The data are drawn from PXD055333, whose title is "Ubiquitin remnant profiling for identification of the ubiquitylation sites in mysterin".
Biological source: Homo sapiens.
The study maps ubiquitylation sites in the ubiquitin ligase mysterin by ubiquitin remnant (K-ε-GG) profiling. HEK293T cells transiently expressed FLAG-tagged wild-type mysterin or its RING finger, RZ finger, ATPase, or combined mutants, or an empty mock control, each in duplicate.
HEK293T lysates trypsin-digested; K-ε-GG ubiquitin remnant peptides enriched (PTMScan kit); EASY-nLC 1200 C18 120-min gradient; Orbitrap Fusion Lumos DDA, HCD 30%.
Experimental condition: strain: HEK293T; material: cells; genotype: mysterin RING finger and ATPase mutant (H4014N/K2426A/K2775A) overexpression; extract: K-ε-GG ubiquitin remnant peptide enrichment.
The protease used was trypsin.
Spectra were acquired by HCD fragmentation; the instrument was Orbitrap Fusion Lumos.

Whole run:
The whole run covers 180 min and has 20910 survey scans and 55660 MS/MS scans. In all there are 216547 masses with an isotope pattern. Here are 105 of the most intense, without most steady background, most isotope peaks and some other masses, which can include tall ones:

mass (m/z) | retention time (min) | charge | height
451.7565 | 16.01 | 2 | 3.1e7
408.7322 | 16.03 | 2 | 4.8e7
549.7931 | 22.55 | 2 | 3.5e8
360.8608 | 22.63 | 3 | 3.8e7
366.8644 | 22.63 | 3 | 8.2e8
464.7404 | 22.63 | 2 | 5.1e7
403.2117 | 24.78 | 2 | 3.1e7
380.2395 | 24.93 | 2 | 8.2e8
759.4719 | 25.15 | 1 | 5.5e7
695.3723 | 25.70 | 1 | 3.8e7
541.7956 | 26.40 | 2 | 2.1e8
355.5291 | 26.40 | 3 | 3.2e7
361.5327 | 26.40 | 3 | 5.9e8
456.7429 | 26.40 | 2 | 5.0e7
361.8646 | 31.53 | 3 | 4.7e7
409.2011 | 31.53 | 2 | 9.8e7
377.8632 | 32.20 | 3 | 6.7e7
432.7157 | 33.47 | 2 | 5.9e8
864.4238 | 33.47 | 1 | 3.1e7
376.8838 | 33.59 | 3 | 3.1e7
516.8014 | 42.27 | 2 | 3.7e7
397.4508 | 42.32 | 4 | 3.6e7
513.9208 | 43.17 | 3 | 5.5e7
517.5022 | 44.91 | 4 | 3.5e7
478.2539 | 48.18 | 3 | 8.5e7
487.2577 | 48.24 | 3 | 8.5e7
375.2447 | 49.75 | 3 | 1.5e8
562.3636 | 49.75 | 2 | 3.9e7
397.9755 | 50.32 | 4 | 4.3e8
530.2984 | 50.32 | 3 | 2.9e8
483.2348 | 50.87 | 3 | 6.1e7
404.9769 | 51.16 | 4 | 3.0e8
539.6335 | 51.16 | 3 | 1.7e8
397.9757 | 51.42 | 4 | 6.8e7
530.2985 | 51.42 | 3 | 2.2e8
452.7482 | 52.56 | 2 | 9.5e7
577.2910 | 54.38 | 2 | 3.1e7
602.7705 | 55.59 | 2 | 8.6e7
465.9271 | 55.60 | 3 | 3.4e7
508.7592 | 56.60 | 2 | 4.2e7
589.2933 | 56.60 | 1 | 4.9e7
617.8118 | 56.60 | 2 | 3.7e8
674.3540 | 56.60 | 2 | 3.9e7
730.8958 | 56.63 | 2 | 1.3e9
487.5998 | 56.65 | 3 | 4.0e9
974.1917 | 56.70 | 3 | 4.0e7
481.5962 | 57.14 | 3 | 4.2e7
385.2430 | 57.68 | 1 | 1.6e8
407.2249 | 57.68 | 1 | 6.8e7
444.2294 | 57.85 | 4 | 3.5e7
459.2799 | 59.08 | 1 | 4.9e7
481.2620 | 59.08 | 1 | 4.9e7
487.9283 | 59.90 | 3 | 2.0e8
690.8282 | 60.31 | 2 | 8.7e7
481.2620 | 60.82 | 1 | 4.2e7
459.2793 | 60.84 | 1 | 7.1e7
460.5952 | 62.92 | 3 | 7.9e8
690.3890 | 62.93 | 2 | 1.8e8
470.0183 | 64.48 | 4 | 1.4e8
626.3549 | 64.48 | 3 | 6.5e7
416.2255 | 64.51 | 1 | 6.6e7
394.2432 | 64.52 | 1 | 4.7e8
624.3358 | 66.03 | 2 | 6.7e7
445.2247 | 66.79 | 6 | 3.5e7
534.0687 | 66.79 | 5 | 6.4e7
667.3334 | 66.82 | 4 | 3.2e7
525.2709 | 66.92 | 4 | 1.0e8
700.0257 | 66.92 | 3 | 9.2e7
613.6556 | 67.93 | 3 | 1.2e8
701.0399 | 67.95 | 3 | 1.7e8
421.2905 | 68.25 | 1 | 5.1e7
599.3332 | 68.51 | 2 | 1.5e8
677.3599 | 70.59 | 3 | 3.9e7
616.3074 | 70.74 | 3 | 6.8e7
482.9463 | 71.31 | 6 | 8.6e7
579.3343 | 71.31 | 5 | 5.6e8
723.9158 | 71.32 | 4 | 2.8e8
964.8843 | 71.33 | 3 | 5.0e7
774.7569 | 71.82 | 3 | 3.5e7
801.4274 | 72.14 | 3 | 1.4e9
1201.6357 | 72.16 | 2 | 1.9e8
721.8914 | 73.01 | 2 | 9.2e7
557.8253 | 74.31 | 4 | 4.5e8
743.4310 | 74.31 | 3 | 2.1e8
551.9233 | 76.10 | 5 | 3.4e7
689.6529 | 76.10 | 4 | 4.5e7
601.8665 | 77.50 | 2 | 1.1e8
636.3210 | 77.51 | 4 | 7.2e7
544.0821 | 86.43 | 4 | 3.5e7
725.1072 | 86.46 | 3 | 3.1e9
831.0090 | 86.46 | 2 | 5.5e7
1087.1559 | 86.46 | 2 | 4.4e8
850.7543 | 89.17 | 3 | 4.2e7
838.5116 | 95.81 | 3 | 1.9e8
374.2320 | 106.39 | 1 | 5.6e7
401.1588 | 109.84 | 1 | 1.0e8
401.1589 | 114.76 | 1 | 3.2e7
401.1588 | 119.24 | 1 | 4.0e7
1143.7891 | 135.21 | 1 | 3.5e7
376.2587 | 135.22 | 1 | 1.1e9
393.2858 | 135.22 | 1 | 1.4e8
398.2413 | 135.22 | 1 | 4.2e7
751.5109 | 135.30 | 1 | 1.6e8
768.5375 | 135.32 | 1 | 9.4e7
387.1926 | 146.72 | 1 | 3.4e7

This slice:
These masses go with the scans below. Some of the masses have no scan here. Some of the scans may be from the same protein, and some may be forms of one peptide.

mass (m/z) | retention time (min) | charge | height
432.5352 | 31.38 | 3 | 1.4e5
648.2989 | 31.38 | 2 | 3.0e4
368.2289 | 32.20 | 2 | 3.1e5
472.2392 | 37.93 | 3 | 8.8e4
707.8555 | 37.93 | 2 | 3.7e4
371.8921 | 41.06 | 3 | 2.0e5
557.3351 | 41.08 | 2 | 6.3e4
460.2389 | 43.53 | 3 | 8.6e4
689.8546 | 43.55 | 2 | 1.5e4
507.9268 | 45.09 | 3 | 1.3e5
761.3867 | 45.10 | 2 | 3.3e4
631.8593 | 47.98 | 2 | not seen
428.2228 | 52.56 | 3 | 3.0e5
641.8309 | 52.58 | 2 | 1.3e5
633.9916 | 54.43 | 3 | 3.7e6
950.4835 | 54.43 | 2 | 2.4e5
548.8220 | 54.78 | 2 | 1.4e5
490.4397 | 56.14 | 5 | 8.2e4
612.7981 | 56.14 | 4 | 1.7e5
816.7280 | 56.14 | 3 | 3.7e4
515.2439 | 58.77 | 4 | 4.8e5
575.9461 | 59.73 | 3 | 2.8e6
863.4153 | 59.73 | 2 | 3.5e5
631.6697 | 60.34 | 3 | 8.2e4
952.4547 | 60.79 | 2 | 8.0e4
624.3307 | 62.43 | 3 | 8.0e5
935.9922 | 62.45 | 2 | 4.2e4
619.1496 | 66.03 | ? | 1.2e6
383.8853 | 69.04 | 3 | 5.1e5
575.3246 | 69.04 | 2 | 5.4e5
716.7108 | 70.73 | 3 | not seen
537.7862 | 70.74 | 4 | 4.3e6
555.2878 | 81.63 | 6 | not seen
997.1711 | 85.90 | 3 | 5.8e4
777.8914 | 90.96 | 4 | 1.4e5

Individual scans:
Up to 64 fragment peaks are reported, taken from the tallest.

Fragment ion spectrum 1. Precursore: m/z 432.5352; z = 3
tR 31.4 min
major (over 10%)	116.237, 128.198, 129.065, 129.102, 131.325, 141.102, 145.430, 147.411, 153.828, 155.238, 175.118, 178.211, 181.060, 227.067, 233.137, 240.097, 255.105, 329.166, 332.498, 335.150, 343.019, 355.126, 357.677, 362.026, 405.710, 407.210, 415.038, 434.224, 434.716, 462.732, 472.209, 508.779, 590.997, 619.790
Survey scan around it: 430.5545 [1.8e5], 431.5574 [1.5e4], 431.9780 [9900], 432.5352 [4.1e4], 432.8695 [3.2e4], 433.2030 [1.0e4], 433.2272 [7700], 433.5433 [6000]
Matches:
1. [Gln->pyro-Glu]-QDQQVK[GG]HC[Carbamidomethyl]R, 99%
Protein: E3 ubiquitin-protein ligase TRIM65 (TRIM65, Q6PJ69)
Fragment annotation:
175.118  y1
335.150  y2
472.209  y3
357.677  y4^2
407.210  y5^2
227.067  b2
355.126  b3
462.732  y6-17^2

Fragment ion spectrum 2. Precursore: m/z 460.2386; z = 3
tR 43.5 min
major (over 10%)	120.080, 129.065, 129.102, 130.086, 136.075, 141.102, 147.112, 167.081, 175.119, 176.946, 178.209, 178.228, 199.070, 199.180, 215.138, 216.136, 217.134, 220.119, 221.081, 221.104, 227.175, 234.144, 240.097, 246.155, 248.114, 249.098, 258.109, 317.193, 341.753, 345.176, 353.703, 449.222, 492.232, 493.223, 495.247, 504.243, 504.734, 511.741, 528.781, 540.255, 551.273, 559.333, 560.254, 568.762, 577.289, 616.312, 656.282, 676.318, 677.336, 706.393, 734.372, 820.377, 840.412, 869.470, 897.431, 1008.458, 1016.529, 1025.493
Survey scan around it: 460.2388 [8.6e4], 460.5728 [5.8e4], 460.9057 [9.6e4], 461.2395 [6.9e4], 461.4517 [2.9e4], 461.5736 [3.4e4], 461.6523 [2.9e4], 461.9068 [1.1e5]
Matches:
1. QHPFYFK[GG]AAR, 99%
Protein: N-alpha-acetyltransferase 15, NatA auxiliary subunit (NAA15, Q9BXJ9)
Fragment annotation:
175.119  y1
246.155  y2
317.193  y3
559.333  y4
706.393  y5
353.703  y5^2
869.470  y6
1016.529  y7
820.377  b6
248.114  b2-18
249.098  b2-17
492.232  b4-18
493.223  b4-17
656.282  b5-17
120.080  Imm-F
136.075  Imm-Y

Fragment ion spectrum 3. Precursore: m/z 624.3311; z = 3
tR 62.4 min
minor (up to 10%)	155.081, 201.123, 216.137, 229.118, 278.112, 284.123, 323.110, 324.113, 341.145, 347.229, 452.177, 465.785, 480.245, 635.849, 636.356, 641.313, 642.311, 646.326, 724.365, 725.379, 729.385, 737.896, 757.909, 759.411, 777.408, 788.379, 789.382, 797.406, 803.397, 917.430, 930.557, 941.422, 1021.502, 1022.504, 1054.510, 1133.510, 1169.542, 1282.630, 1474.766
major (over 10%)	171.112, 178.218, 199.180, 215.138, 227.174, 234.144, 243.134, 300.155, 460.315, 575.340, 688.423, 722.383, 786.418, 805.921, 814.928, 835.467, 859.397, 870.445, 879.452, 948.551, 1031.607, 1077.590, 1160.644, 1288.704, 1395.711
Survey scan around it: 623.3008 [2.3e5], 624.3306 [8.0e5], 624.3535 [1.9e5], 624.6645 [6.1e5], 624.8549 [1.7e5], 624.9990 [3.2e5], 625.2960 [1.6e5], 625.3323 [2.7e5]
Matches:
1. LEGPGEQETK[GG]LDLISK, 99%
Protein: Equilibrative nucleoside transporter 1 (SLC29A1, Q99808)
Fragment annotation:
234.144  y2
347.229  y3
460.315  y4
575.340  y5
688.423  y6
930.557  y7
465.785  y7^2
1031.607  y8
1160.644  y9
1288.704  y10
1474.766  y12
737.896  y12^2
786.418  y13^2
814.928  y14^2
879.452  y15^2
243.134  b2
300.155  b3
941.422  b9
216.137  y2-18
635.849  y10-18^2
729.385  y12-17^2
777.408  y13-18^2
805.921  y14-18^2
870.445  y15-18^2
215.138  a2
155.081  int GP
199.180  int LI-28
201.123  int IS
227.174  int LI
229.118  int LD
284.123  int EGP
341.145  int EGPG
636.356  y10-18^2+i

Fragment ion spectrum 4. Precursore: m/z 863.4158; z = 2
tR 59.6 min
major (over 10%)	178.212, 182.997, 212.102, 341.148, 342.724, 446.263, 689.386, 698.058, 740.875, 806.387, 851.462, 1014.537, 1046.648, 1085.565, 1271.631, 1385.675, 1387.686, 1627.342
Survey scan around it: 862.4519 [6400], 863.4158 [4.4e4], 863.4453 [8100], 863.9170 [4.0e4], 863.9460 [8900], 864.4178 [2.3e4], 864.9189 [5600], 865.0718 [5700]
Matches:
1. NPENWAYYK[GG]GLEK, 98%
Protein: N-alpha-acetyltransferase 15, NatA auxiliary subunit (NAA15, Q9BXJ9)
Fragment annotation:
446.263  y4
851.462  y6
1014.537  y7
1085.565  y8
1271.631  y9
1385.675  y10
806.387  y12^2
212.102  b2
341.148  b3

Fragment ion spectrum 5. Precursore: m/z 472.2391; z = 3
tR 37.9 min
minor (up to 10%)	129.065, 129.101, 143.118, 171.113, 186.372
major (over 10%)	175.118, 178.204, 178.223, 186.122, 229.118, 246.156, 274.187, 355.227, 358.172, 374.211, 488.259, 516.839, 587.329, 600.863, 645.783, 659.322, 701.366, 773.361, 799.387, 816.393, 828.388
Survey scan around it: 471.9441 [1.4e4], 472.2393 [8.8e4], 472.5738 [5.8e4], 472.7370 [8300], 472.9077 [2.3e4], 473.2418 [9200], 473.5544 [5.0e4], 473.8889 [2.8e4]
Matches:
1. GAIDK[GG]DNVNQAR, 99%
Protein: Paraneoplastic antigen Ma1 (PNMA1, Q8ND90)
Fragment annotation:
175.118  y1
246.156  y2
374.211  y3
488.259  y4
587.329  y5
701.366  y6
816.393  y7
129.065  b2
828.388  b7
229.118  int ID
358.172  int DK[GG]

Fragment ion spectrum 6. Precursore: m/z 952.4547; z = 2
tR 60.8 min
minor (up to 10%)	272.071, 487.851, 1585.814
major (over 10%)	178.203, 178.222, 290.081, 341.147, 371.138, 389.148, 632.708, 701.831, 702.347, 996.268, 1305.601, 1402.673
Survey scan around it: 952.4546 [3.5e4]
Matches:
1. EC[Carbamidomethyl]VLPGGETAGDMGK[GG]LR, 90%
Protein: DNA mismatch repair protein Msh2 (MSH2, P43246)
Fragment annotation:
1305.601  y12
1402.673  y13
701.831  y13^2
290.081  b2
389.148  b3
272.071  b2-18
371.138  b3-18
341.147  int PGGE

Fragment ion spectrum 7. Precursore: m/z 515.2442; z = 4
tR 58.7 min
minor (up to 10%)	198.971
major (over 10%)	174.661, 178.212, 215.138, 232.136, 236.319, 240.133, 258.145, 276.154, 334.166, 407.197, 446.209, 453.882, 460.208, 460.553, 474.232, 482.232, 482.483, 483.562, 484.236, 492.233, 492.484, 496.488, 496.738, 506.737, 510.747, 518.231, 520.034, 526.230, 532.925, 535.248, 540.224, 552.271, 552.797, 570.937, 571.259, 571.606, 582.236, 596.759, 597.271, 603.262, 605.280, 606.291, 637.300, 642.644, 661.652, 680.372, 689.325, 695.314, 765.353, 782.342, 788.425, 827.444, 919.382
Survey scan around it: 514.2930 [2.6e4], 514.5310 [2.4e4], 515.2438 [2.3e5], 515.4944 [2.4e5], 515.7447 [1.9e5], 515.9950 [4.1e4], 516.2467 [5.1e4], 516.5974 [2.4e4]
Matches:
1. EAFHDISHC[Carbamidomethyl]LK[GG]AQMEK, 90%
Protein: Transmembrane protein 31 (TMEM31, Q5JXX7)
Fragment annotation:
276.154  y2
407.197  y3
535.248  y4
606.291  y5
570.937  y13^3
258.145  y2-18
518.231  y4-17
552.271  y8-18^2
582.236  b5-18
695.314  b6-18
782.342  b7-18
460.208  b8-18^2
540.224  b9-18^2
596.759  b10-18^2
510.747  prec-18^4

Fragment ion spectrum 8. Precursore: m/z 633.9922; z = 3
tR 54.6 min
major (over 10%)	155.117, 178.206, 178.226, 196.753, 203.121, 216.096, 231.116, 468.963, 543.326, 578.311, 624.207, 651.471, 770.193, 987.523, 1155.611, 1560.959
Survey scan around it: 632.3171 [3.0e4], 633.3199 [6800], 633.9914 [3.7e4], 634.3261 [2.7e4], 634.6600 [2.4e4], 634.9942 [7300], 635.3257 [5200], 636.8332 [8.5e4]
Matches:
1. VMLGETNPADSK[GG]PGTIR, 90%
Protein: Isoform 3 of Nucleoside diphosphate kinase B (NME2, P22392-2) (or a close relative)
Fragment annotation:
543.326  y5
987.523  y8
1155.611  y10
578.311  y10^2
231.116  b2
203.121  a2

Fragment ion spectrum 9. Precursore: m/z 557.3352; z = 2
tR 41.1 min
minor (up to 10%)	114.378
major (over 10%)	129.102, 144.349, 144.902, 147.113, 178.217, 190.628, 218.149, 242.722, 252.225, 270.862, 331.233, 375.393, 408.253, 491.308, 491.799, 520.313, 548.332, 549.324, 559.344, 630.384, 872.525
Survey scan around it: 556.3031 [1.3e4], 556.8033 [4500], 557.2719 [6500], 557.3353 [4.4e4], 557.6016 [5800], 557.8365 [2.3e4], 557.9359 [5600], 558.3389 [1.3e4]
Matches:
1. QLK[GG]AEVIAK, 99%
Protein: DNA mismatch repair protein Msh2 (MSH2, P43246)
Fragment annotation:
147.113  y1
218.149  y2
331.233  y3
559.344  y5
630.384  y6
872.525  y7
129.102  y1-18
548.332  prec-18^2

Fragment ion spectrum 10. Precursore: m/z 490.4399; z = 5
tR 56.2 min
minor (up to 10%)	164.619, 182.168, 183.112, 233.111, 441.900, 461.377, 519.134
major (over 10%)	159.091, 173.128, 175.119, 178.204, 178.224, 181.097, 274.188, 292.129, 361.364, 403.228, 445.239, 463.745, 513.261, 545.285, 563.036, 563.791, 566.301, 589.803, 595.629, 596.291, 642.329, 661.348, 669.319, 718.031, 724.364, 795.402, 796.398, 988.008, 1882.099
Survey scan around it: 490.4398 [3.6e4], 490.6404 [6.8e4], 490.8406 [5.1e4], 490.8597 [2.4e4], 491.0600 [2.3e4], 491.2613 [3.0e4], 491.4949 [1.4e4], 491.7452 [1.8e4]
Matches:
1. YQVSWSLDHK[GG]SAHAGTYEVR, 90%
Protein: Translocon-associated protein subunit delta (SSR4, P51571)
Fragment annotation:
175.119  y1
274.188  y2
403.228  y3
566.301  y4
724.364  y6
795.402  y7
595.629  y15^3
292.129  b2
159.091  Imm-W
796.398  y7+i

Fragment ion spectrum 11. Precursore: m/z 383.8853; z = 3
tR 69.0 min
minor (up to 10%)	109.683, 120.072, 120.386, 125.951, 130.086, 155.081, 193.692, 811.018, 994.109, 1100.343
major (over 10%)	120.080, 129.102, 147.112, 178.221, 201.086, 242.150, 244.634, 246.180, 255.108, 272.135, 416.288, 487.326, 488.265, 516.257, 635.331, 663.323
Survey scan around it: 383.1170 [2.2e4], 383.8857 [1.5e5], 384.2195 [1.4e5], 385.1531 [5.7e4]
Matches:
1. DRPFFAGLVK, 99%
Protein: Isoform 3 of Nucleoside diphosphate kinase B (NME2, P22392-2) (or a close relative)
Fragment annotation:
147.112  y1
246.180  y2
416.288  y4
487.326  y5
272.135  b2
516.257  b4
663.323  b5
129.102  y1-18
130.086  y1-17
255.108  b2-17
635.331  a5
242.150  int AGL
120.080  Imm-F

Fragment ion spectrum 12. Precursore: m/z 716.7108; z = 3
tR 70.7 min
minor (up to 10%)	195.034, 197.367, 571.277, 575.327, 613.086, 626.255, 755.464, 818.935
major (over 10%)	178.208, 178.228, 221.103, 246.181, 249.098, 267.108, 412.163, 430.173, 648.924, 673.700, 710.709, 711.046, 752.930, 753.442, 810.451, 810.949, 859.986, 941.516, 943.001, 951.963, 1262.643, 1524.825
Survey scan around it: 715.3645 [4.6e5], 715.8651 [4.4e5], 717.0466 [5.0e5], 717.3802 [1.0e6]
Matches:
1. EHYVDLK[GG]DRPFFAGLVK, 90%
Protein: Isoform 3 of Nucleoside diphosphate kinase B (NME2, P22392-2) (or a close relative)
Fragment annotation:
246.181  y2
575.327  y10^2
752.930  y12^2
810.451  y13^2
859.986  y14^2
941.516  y15^2
673.700  y16^3
267.108  b2
430.173  b3
951.963  b15^2
249.098  b2-18
412.163  b3-18
626.255  b5-18
710.709  prec-18^3
711.046  prec-17^3
810.949  y13^2+i

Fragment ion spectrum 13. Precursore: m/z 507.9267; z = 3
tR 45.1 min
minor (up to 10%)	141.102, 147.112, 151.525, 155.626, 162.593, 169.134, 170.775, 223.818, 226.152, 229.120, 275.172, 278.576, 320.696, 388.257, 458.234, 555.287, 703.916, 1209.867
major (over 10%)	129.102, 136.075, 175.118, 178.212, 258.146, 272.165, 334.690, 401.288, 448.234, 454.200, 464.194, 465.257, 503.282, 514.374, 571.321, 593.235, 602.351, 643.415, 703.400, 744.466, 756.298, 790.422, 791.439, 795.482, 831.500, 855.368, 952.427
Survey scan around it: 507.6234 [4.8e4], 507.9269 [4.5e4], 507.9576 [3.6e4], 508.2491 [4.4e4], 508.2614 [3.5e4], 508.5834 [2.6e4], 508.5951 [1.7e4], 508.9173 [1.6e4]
Matches:
1. NNK[GG]NFSTVDIQK, 99%
Protein: DNA mismatch repair protein Msh2 (MSH2, P43246)
Fragment annotation:
147.112  y1
275.172  y2
388.257  y3
503.282  y4
602.351  y5
703.400  y6
790.422  y7
129.102  y1-18
258.146  y2-17
454.200  b3-17

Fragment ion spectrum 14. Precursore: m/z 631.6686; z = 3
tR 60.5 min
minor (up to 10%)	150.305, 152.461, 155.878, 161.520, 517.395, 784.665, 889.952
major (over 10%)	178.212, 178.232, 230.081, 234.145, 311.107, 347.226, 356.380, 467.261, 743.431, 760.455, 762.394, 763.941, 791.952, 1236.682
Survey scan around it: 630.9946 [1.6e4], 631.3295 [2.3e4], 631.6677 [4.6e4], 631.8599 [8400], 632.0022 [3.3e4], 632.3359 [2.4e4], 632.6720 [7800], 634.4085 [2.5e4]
Matches:
1. YM[Oxidation]GPAGAK[GG]NLQSVVLSK, 90%
Protein: DNA mismatch repair protein Msh2 (MSH2, P43246)
Fragment annotation:
234.145  y2
347.226  y3
760.455  y7
791.952  y15^2
311.107  b2
743.431  y7-17

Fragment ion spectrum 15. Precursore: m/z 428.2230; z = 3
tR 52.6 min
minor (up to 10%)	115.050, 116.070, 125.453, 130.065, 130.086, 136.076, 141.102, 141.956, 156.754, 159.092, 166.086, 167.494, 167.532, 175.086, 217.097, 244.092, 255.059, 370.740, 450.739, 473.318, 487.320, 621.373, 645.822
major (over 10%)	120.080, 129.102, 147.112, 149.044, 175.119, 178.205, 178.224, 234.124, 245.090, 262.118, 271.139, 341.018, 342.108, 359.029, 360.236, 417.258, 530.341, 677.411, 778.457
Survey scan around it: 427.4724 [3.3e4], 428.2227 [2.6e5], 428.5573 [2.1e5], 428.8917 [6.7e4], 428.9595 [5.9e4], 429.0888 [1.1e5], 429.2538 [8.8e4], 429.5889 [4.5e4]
Matches:
1. NFNETFLK[GG]R, 99%
Protein: N-alpha-acetyltransferase 15, NatA auxiliary subunit (NAA15, Q9BXJ9)
Fragment annotation:
175.119  y1
417.258  y2
530.341  y3
677.411  y4
778.457  y5
262.118  b2
245.090  b2-17
234.124  a2
244.092  int NE
120.080  Imm-F

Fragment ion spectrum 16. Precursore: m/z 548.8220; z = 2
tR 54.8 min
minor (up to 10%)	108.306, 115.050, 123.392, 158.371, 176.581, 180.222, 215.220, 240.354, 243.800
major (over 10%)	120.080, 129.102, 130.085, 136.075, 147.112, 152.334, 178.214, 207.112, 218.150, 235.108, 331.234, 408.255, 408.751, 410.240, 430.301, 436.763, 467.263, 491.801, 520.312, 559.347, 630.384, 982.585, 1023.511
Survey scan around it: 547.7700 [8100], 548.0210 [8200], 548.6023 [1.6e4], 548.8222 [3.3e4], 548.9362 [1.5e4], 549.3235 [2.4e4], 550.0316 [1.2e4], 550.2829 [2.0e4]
Against scan 9, the neutral mass is about 17.03 Da lighter. Shared peaks include that scan's y1, y2, y3, y5 and y6.
Matches:
1. [Gln->pyro-Glu]-QLK[GG]AEVIAK, 99%
Protein: DNA mismatch repair protein Msh2 (MSH2, P43246)
Fragment annotation:
147.112  y1
218.150  y2
331.234  y3
430.301  y4
559.347  y5
630.384  y6
436.763  y7^2
467.263  b3
129.102  y1-18
130.085  y1-17
207.112  b2-18

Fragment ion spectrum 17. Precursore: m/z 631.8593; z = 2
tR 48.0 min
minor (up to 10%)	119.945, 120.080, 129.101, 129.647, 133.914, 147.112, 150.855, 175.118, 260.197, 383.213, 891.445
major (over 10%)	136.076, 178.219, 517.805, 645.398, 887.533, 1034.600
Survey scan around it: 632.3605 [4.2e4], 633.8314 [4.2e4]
Matches:
1. EVFK[GG]TQGVIK, 98%
Protein: DNA mismatch repair protein Msh2 (MSH2, P43246)
Fragment annotation:
147.112  y1
260.197  y2
645.398  y6
887.533  y7
1034.600  y8
517.805  y8^2
129.101  y1-18
120.080  Imm-F

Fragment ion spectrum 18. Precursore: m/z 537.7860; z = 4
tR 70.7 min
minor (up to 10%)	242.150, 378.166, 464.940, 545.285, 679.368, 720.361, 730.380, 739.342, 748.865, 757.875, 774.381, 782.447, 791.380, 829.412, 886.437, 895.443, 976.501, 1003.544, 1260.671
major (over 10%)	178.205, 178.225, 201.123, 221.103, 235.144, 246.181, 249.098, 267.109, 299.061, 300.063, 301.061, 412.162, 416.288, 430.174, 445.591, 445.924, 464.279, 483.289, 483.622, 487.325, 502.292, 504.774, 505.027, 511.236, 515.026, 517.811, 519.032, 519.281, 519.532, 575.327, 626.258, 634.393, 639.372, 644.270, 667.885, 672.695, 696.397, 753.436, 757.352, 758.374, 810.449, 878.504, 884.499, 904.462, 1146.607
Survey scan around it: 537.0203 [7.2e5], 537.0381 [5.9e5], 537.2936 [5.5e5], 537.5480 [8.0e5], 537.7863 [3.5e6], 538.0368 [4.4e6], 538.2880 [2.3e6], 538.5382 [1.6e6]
Same neutral mass as scan 12, in a different charge state and at about the same time. The peaks in common include scan 12's b2, b3, y2, y10^2 and y13^2.
Matches:
1. EHYVDLK[GG]DRPFFAGLVK, 99%
Protein: Isoform 3 of Nucleoside diphosphate kinase B (NME2, P22392-2) (or a close relative)
Fragment annotation:
246.181  y2
416.288  y4
487.325  y5
634.393  y6
878.504  y8
517.811  y9^2
575.327  y10^2
696.397  y11^2
502.292  y12^3
810.449  y13^2
267.109  b2
430.174  b3
644.270  b5
757.352  b6
757.875  b11^2
895.443  b14^2
249.098  b2-18
412.162  b3-18
511.236  b4-18
626.258  b5-18
739.342  b6-18
748.865  b11-18^2
886.437  b14-18^2
242.150  int AGL
378.166  int YVD
758.374  b11^2+i

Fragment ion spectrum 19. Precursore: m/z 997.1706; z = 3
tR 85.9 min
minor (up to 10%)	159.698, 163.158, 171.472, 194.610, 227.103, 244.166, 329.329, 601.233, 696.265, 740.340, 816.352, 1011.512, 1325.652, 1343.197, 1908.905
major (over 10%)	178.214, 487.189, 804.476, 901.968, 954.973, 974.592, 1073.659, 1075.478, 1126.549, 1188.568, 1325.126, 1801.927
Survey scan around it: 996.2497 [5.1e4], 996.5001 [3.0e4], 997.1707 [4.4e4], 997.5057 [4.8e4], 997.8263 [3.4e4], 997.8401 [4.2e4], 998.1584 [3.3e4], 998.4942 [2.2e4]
Matches:
1. K[GG]GEQM[Oxidation]NSAVLPEMENQVAVSSLSAVIK, 60%
Protein: DNA mismatch repair protein Msh2 (MSH2, P43246), if the peptide is right
Fragment annotation:
804.476  y8
974.592  y10
1073.659  y11
1801.927  y17
1075.478  b9
1188.568  b10

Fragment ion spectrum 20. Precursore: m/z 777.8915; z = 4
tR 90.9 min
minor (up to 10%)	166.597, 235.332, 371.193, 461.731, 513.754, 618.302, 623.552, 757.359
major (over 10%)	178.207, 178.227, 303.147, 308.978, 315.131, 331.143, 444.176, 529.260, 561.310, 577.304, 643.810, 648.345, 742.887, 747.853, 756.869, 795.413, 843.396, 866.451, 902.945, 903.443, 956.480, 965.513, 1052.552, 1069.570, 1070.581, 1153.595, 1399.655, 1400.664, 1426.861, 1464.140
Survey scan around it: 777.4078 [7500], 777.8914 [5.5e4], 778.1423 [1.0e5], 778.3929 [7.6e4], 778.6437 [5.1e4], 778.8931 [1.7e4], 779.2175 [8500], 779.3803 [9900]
Matches:
1. ADQELLLYSHDNIIC[Carbamidomethyl]GITSVAFSK[GG]SGR, 90%
Protein: Guanine nucleotide-binding protein subunit beta-4 (GNB4, Q9HAV0)
Fragment annotation:
561.310  y4
648.345  y5
795.413  y6
866.451  y7
965.513  y8
1052.552  y9
1153.595  y10
577.304  y10^2
315.131  b3
444.176  b4
1399.655  b12
756.869  b13^2
331.143  int IC[Carbamidomethyl]G
371.193  int QEL
1400.664  b12+i

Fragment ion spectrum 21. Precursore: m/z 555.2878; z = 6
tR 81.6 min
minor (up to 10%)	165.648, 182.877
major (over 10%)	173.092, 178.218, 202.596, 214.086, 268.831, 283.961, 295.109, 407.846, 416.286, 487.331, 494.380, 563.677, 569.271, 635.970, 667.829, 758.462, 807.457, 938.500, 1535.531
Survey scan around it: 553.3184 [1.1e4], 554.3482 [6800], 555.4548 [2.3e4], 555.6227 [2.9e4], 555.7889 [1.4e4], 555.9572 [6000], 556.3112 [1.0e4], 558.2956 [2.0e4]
Matches:
1. FM[Oxidation]QASEDLLKEHYVDLK[GG]DRPFFAGLVK, 30%
2. FM[Oxidation]QASEDLLK[GG]EHYVDLKDRPFFAGLVK, 30%
Localization is not certain.
Protein: Isoform 3 of Nucleoside diphosphate kinase B (NME2, P22392-2) (or a close relative), if the peptide is right
Fragment annotation for the first candidate:
416.286  y4
487.331  y5
295.109  b2

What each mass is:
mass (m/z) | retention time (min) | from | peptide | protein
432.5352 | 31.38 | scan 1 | [Gln->pyro-Glu]-QDQQVK[GG]HC[Carbamidomethyl]R | TRIM65
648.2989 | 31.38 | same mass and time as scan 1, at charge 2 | [Gln->pyro-Glu]-QDQQVK[GG]HC[Carbamidomethyl]R | TRIM65
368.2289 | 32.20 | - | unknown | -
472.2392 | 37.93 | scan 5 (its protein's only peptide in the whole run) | GAIDK[GG]DNVNQAR | PNMA1 (rests on one peptide)
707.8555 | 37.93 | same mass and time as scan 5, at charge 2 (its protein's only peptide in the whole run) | GAIDK[GG]DNVNQAR | PNMA1 (rests on one peptide)
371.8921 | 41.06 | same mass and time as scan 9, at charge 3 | QLK[GG]AEVIAK | MSH2
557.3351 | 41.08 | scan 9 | QLK[GG]AEVIAK | MSH2
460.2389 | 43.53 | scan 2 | QHPFYFK[GG]AAR | NAA15
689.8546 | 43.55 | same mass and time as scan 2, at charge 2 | QHPFYFK[GG]AAR | NAA15
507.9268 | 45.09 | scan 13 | NNK[GG]NFSTVDIQK | MSH2
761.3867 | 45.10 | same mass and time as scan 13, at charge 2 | NNK[GG]NFSTVDIQK | MSH2
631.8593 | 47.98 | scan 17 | EVFK[GG]TQGVIK | MSH2
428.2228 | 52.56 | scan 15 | NFNETFLK[GG]R | NAA15
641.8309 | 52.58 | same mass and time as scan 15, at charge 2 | NFNETFLK[GG]R | NAA15
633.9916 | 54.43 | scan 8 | VMLGETNPADSK[GG]PGTIR | NME2 (or a close relative)
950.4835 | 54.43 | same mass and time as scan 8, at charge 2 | VMLGETNPADSK[GG]PGTIR | NME2 (or a close relative)
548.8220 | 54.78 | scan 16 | [Gln->pyro-Glu]-QLK[GG]AEVIAK | MSH2
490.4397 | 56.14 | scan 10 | YQVSWSLDHK[GG]SAHAGTYEVR | SSR4
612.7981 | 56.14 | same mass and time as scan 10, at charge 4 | YQVSWSLDHK[GG]SAHAGTYEVR | SSR4
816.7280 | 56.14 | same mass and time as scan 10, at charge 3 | YQVSWSLDHK[GG]SAHAGTYEVR | SSR4
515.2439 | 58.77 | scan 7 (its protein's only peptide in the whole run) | EAFHDISHC[Carbamidomethyl]LK[GG]AQMEK | TMEM31 (rests on one peptide)
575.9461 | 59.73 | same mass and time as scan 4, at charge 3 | NPENWAYYK[GG]GLEK | NAA15
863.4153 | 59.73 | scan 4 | NPENWAYYK[GG]GLEK | NAA15
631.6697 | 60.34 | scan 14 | YM[Oxidation]GPAGAK[GG]NLQSVVLSK | MSH2
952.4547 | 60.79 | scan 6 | EC[Carbamidomethyl]VLPGGETAGDMGK[GG]LR | MSH2
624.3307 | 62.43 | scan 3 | LEGPGEQETK[GG]LDLISK | SLC29A1
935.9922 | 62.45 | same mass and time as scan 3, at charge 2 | LEGPGEQETK[GG]LDLISK | SLC29A1
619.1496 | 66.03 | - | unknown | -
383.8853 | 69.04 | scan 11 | DRPFFAGLVK | NME2 (or a close relative)
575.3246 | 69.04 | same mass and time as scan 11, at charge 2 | DRPFFAGLVK | NME2 (or a close relative)
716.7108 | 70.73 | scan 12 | EHYVDLK[GG]DRPFFAGLVK | NME2 (or a close relative)
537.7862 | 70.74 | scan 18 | EHYVDLK[GG]DRPFFAGLVK | NME2 (or a close relative)
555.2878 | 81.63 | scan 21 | FM[Oxidation]QASEDLLKEHYVDLK[GG]DRPFFAGLVK (only a guess) | NME2 (or a close relative), if the peptide is right
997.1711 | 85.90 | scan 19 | K[GG]GEQM[Oxidation]NSAVLPEMENQVAVSSLSAVIK (uncertain) | MSH2, if the peptide is right
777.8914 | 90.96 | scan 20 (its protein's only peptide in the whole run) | ADQELLLYSHDNIIC[Carbamidomethyl]GITSVAFSK[GG]SGR | GNB4 (rests on one peptide)

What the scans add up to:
- Scans 2, 4 and 15: 3 peptides of N-alpha-acetyltransferase 15, NatA auxiliary subunit (NAA15, Q9BXJ9). These scans cover residues 254-266, 550-559 and 749-757 of its 866 residues.
- Scans 6, 9, 13, 14, 16 and 17: 5 peptides of DNA mismatch repair protein Msh2 (MSH2, P43246). These scans cover residues 56-82, 198-214, 535-546 and 910-918 of its 934 residues. Scan 19 may belong here too.
- Scans 8, 11, 12 and 18: 3 peptides of Isoform 3 of Nucleoside diphosphate kinase B (NME2, P22392-2). These scans cover residues 50-66 and 89-105 of its 267 residues. Each could also come from a close relative. Scan 21 may belong here too.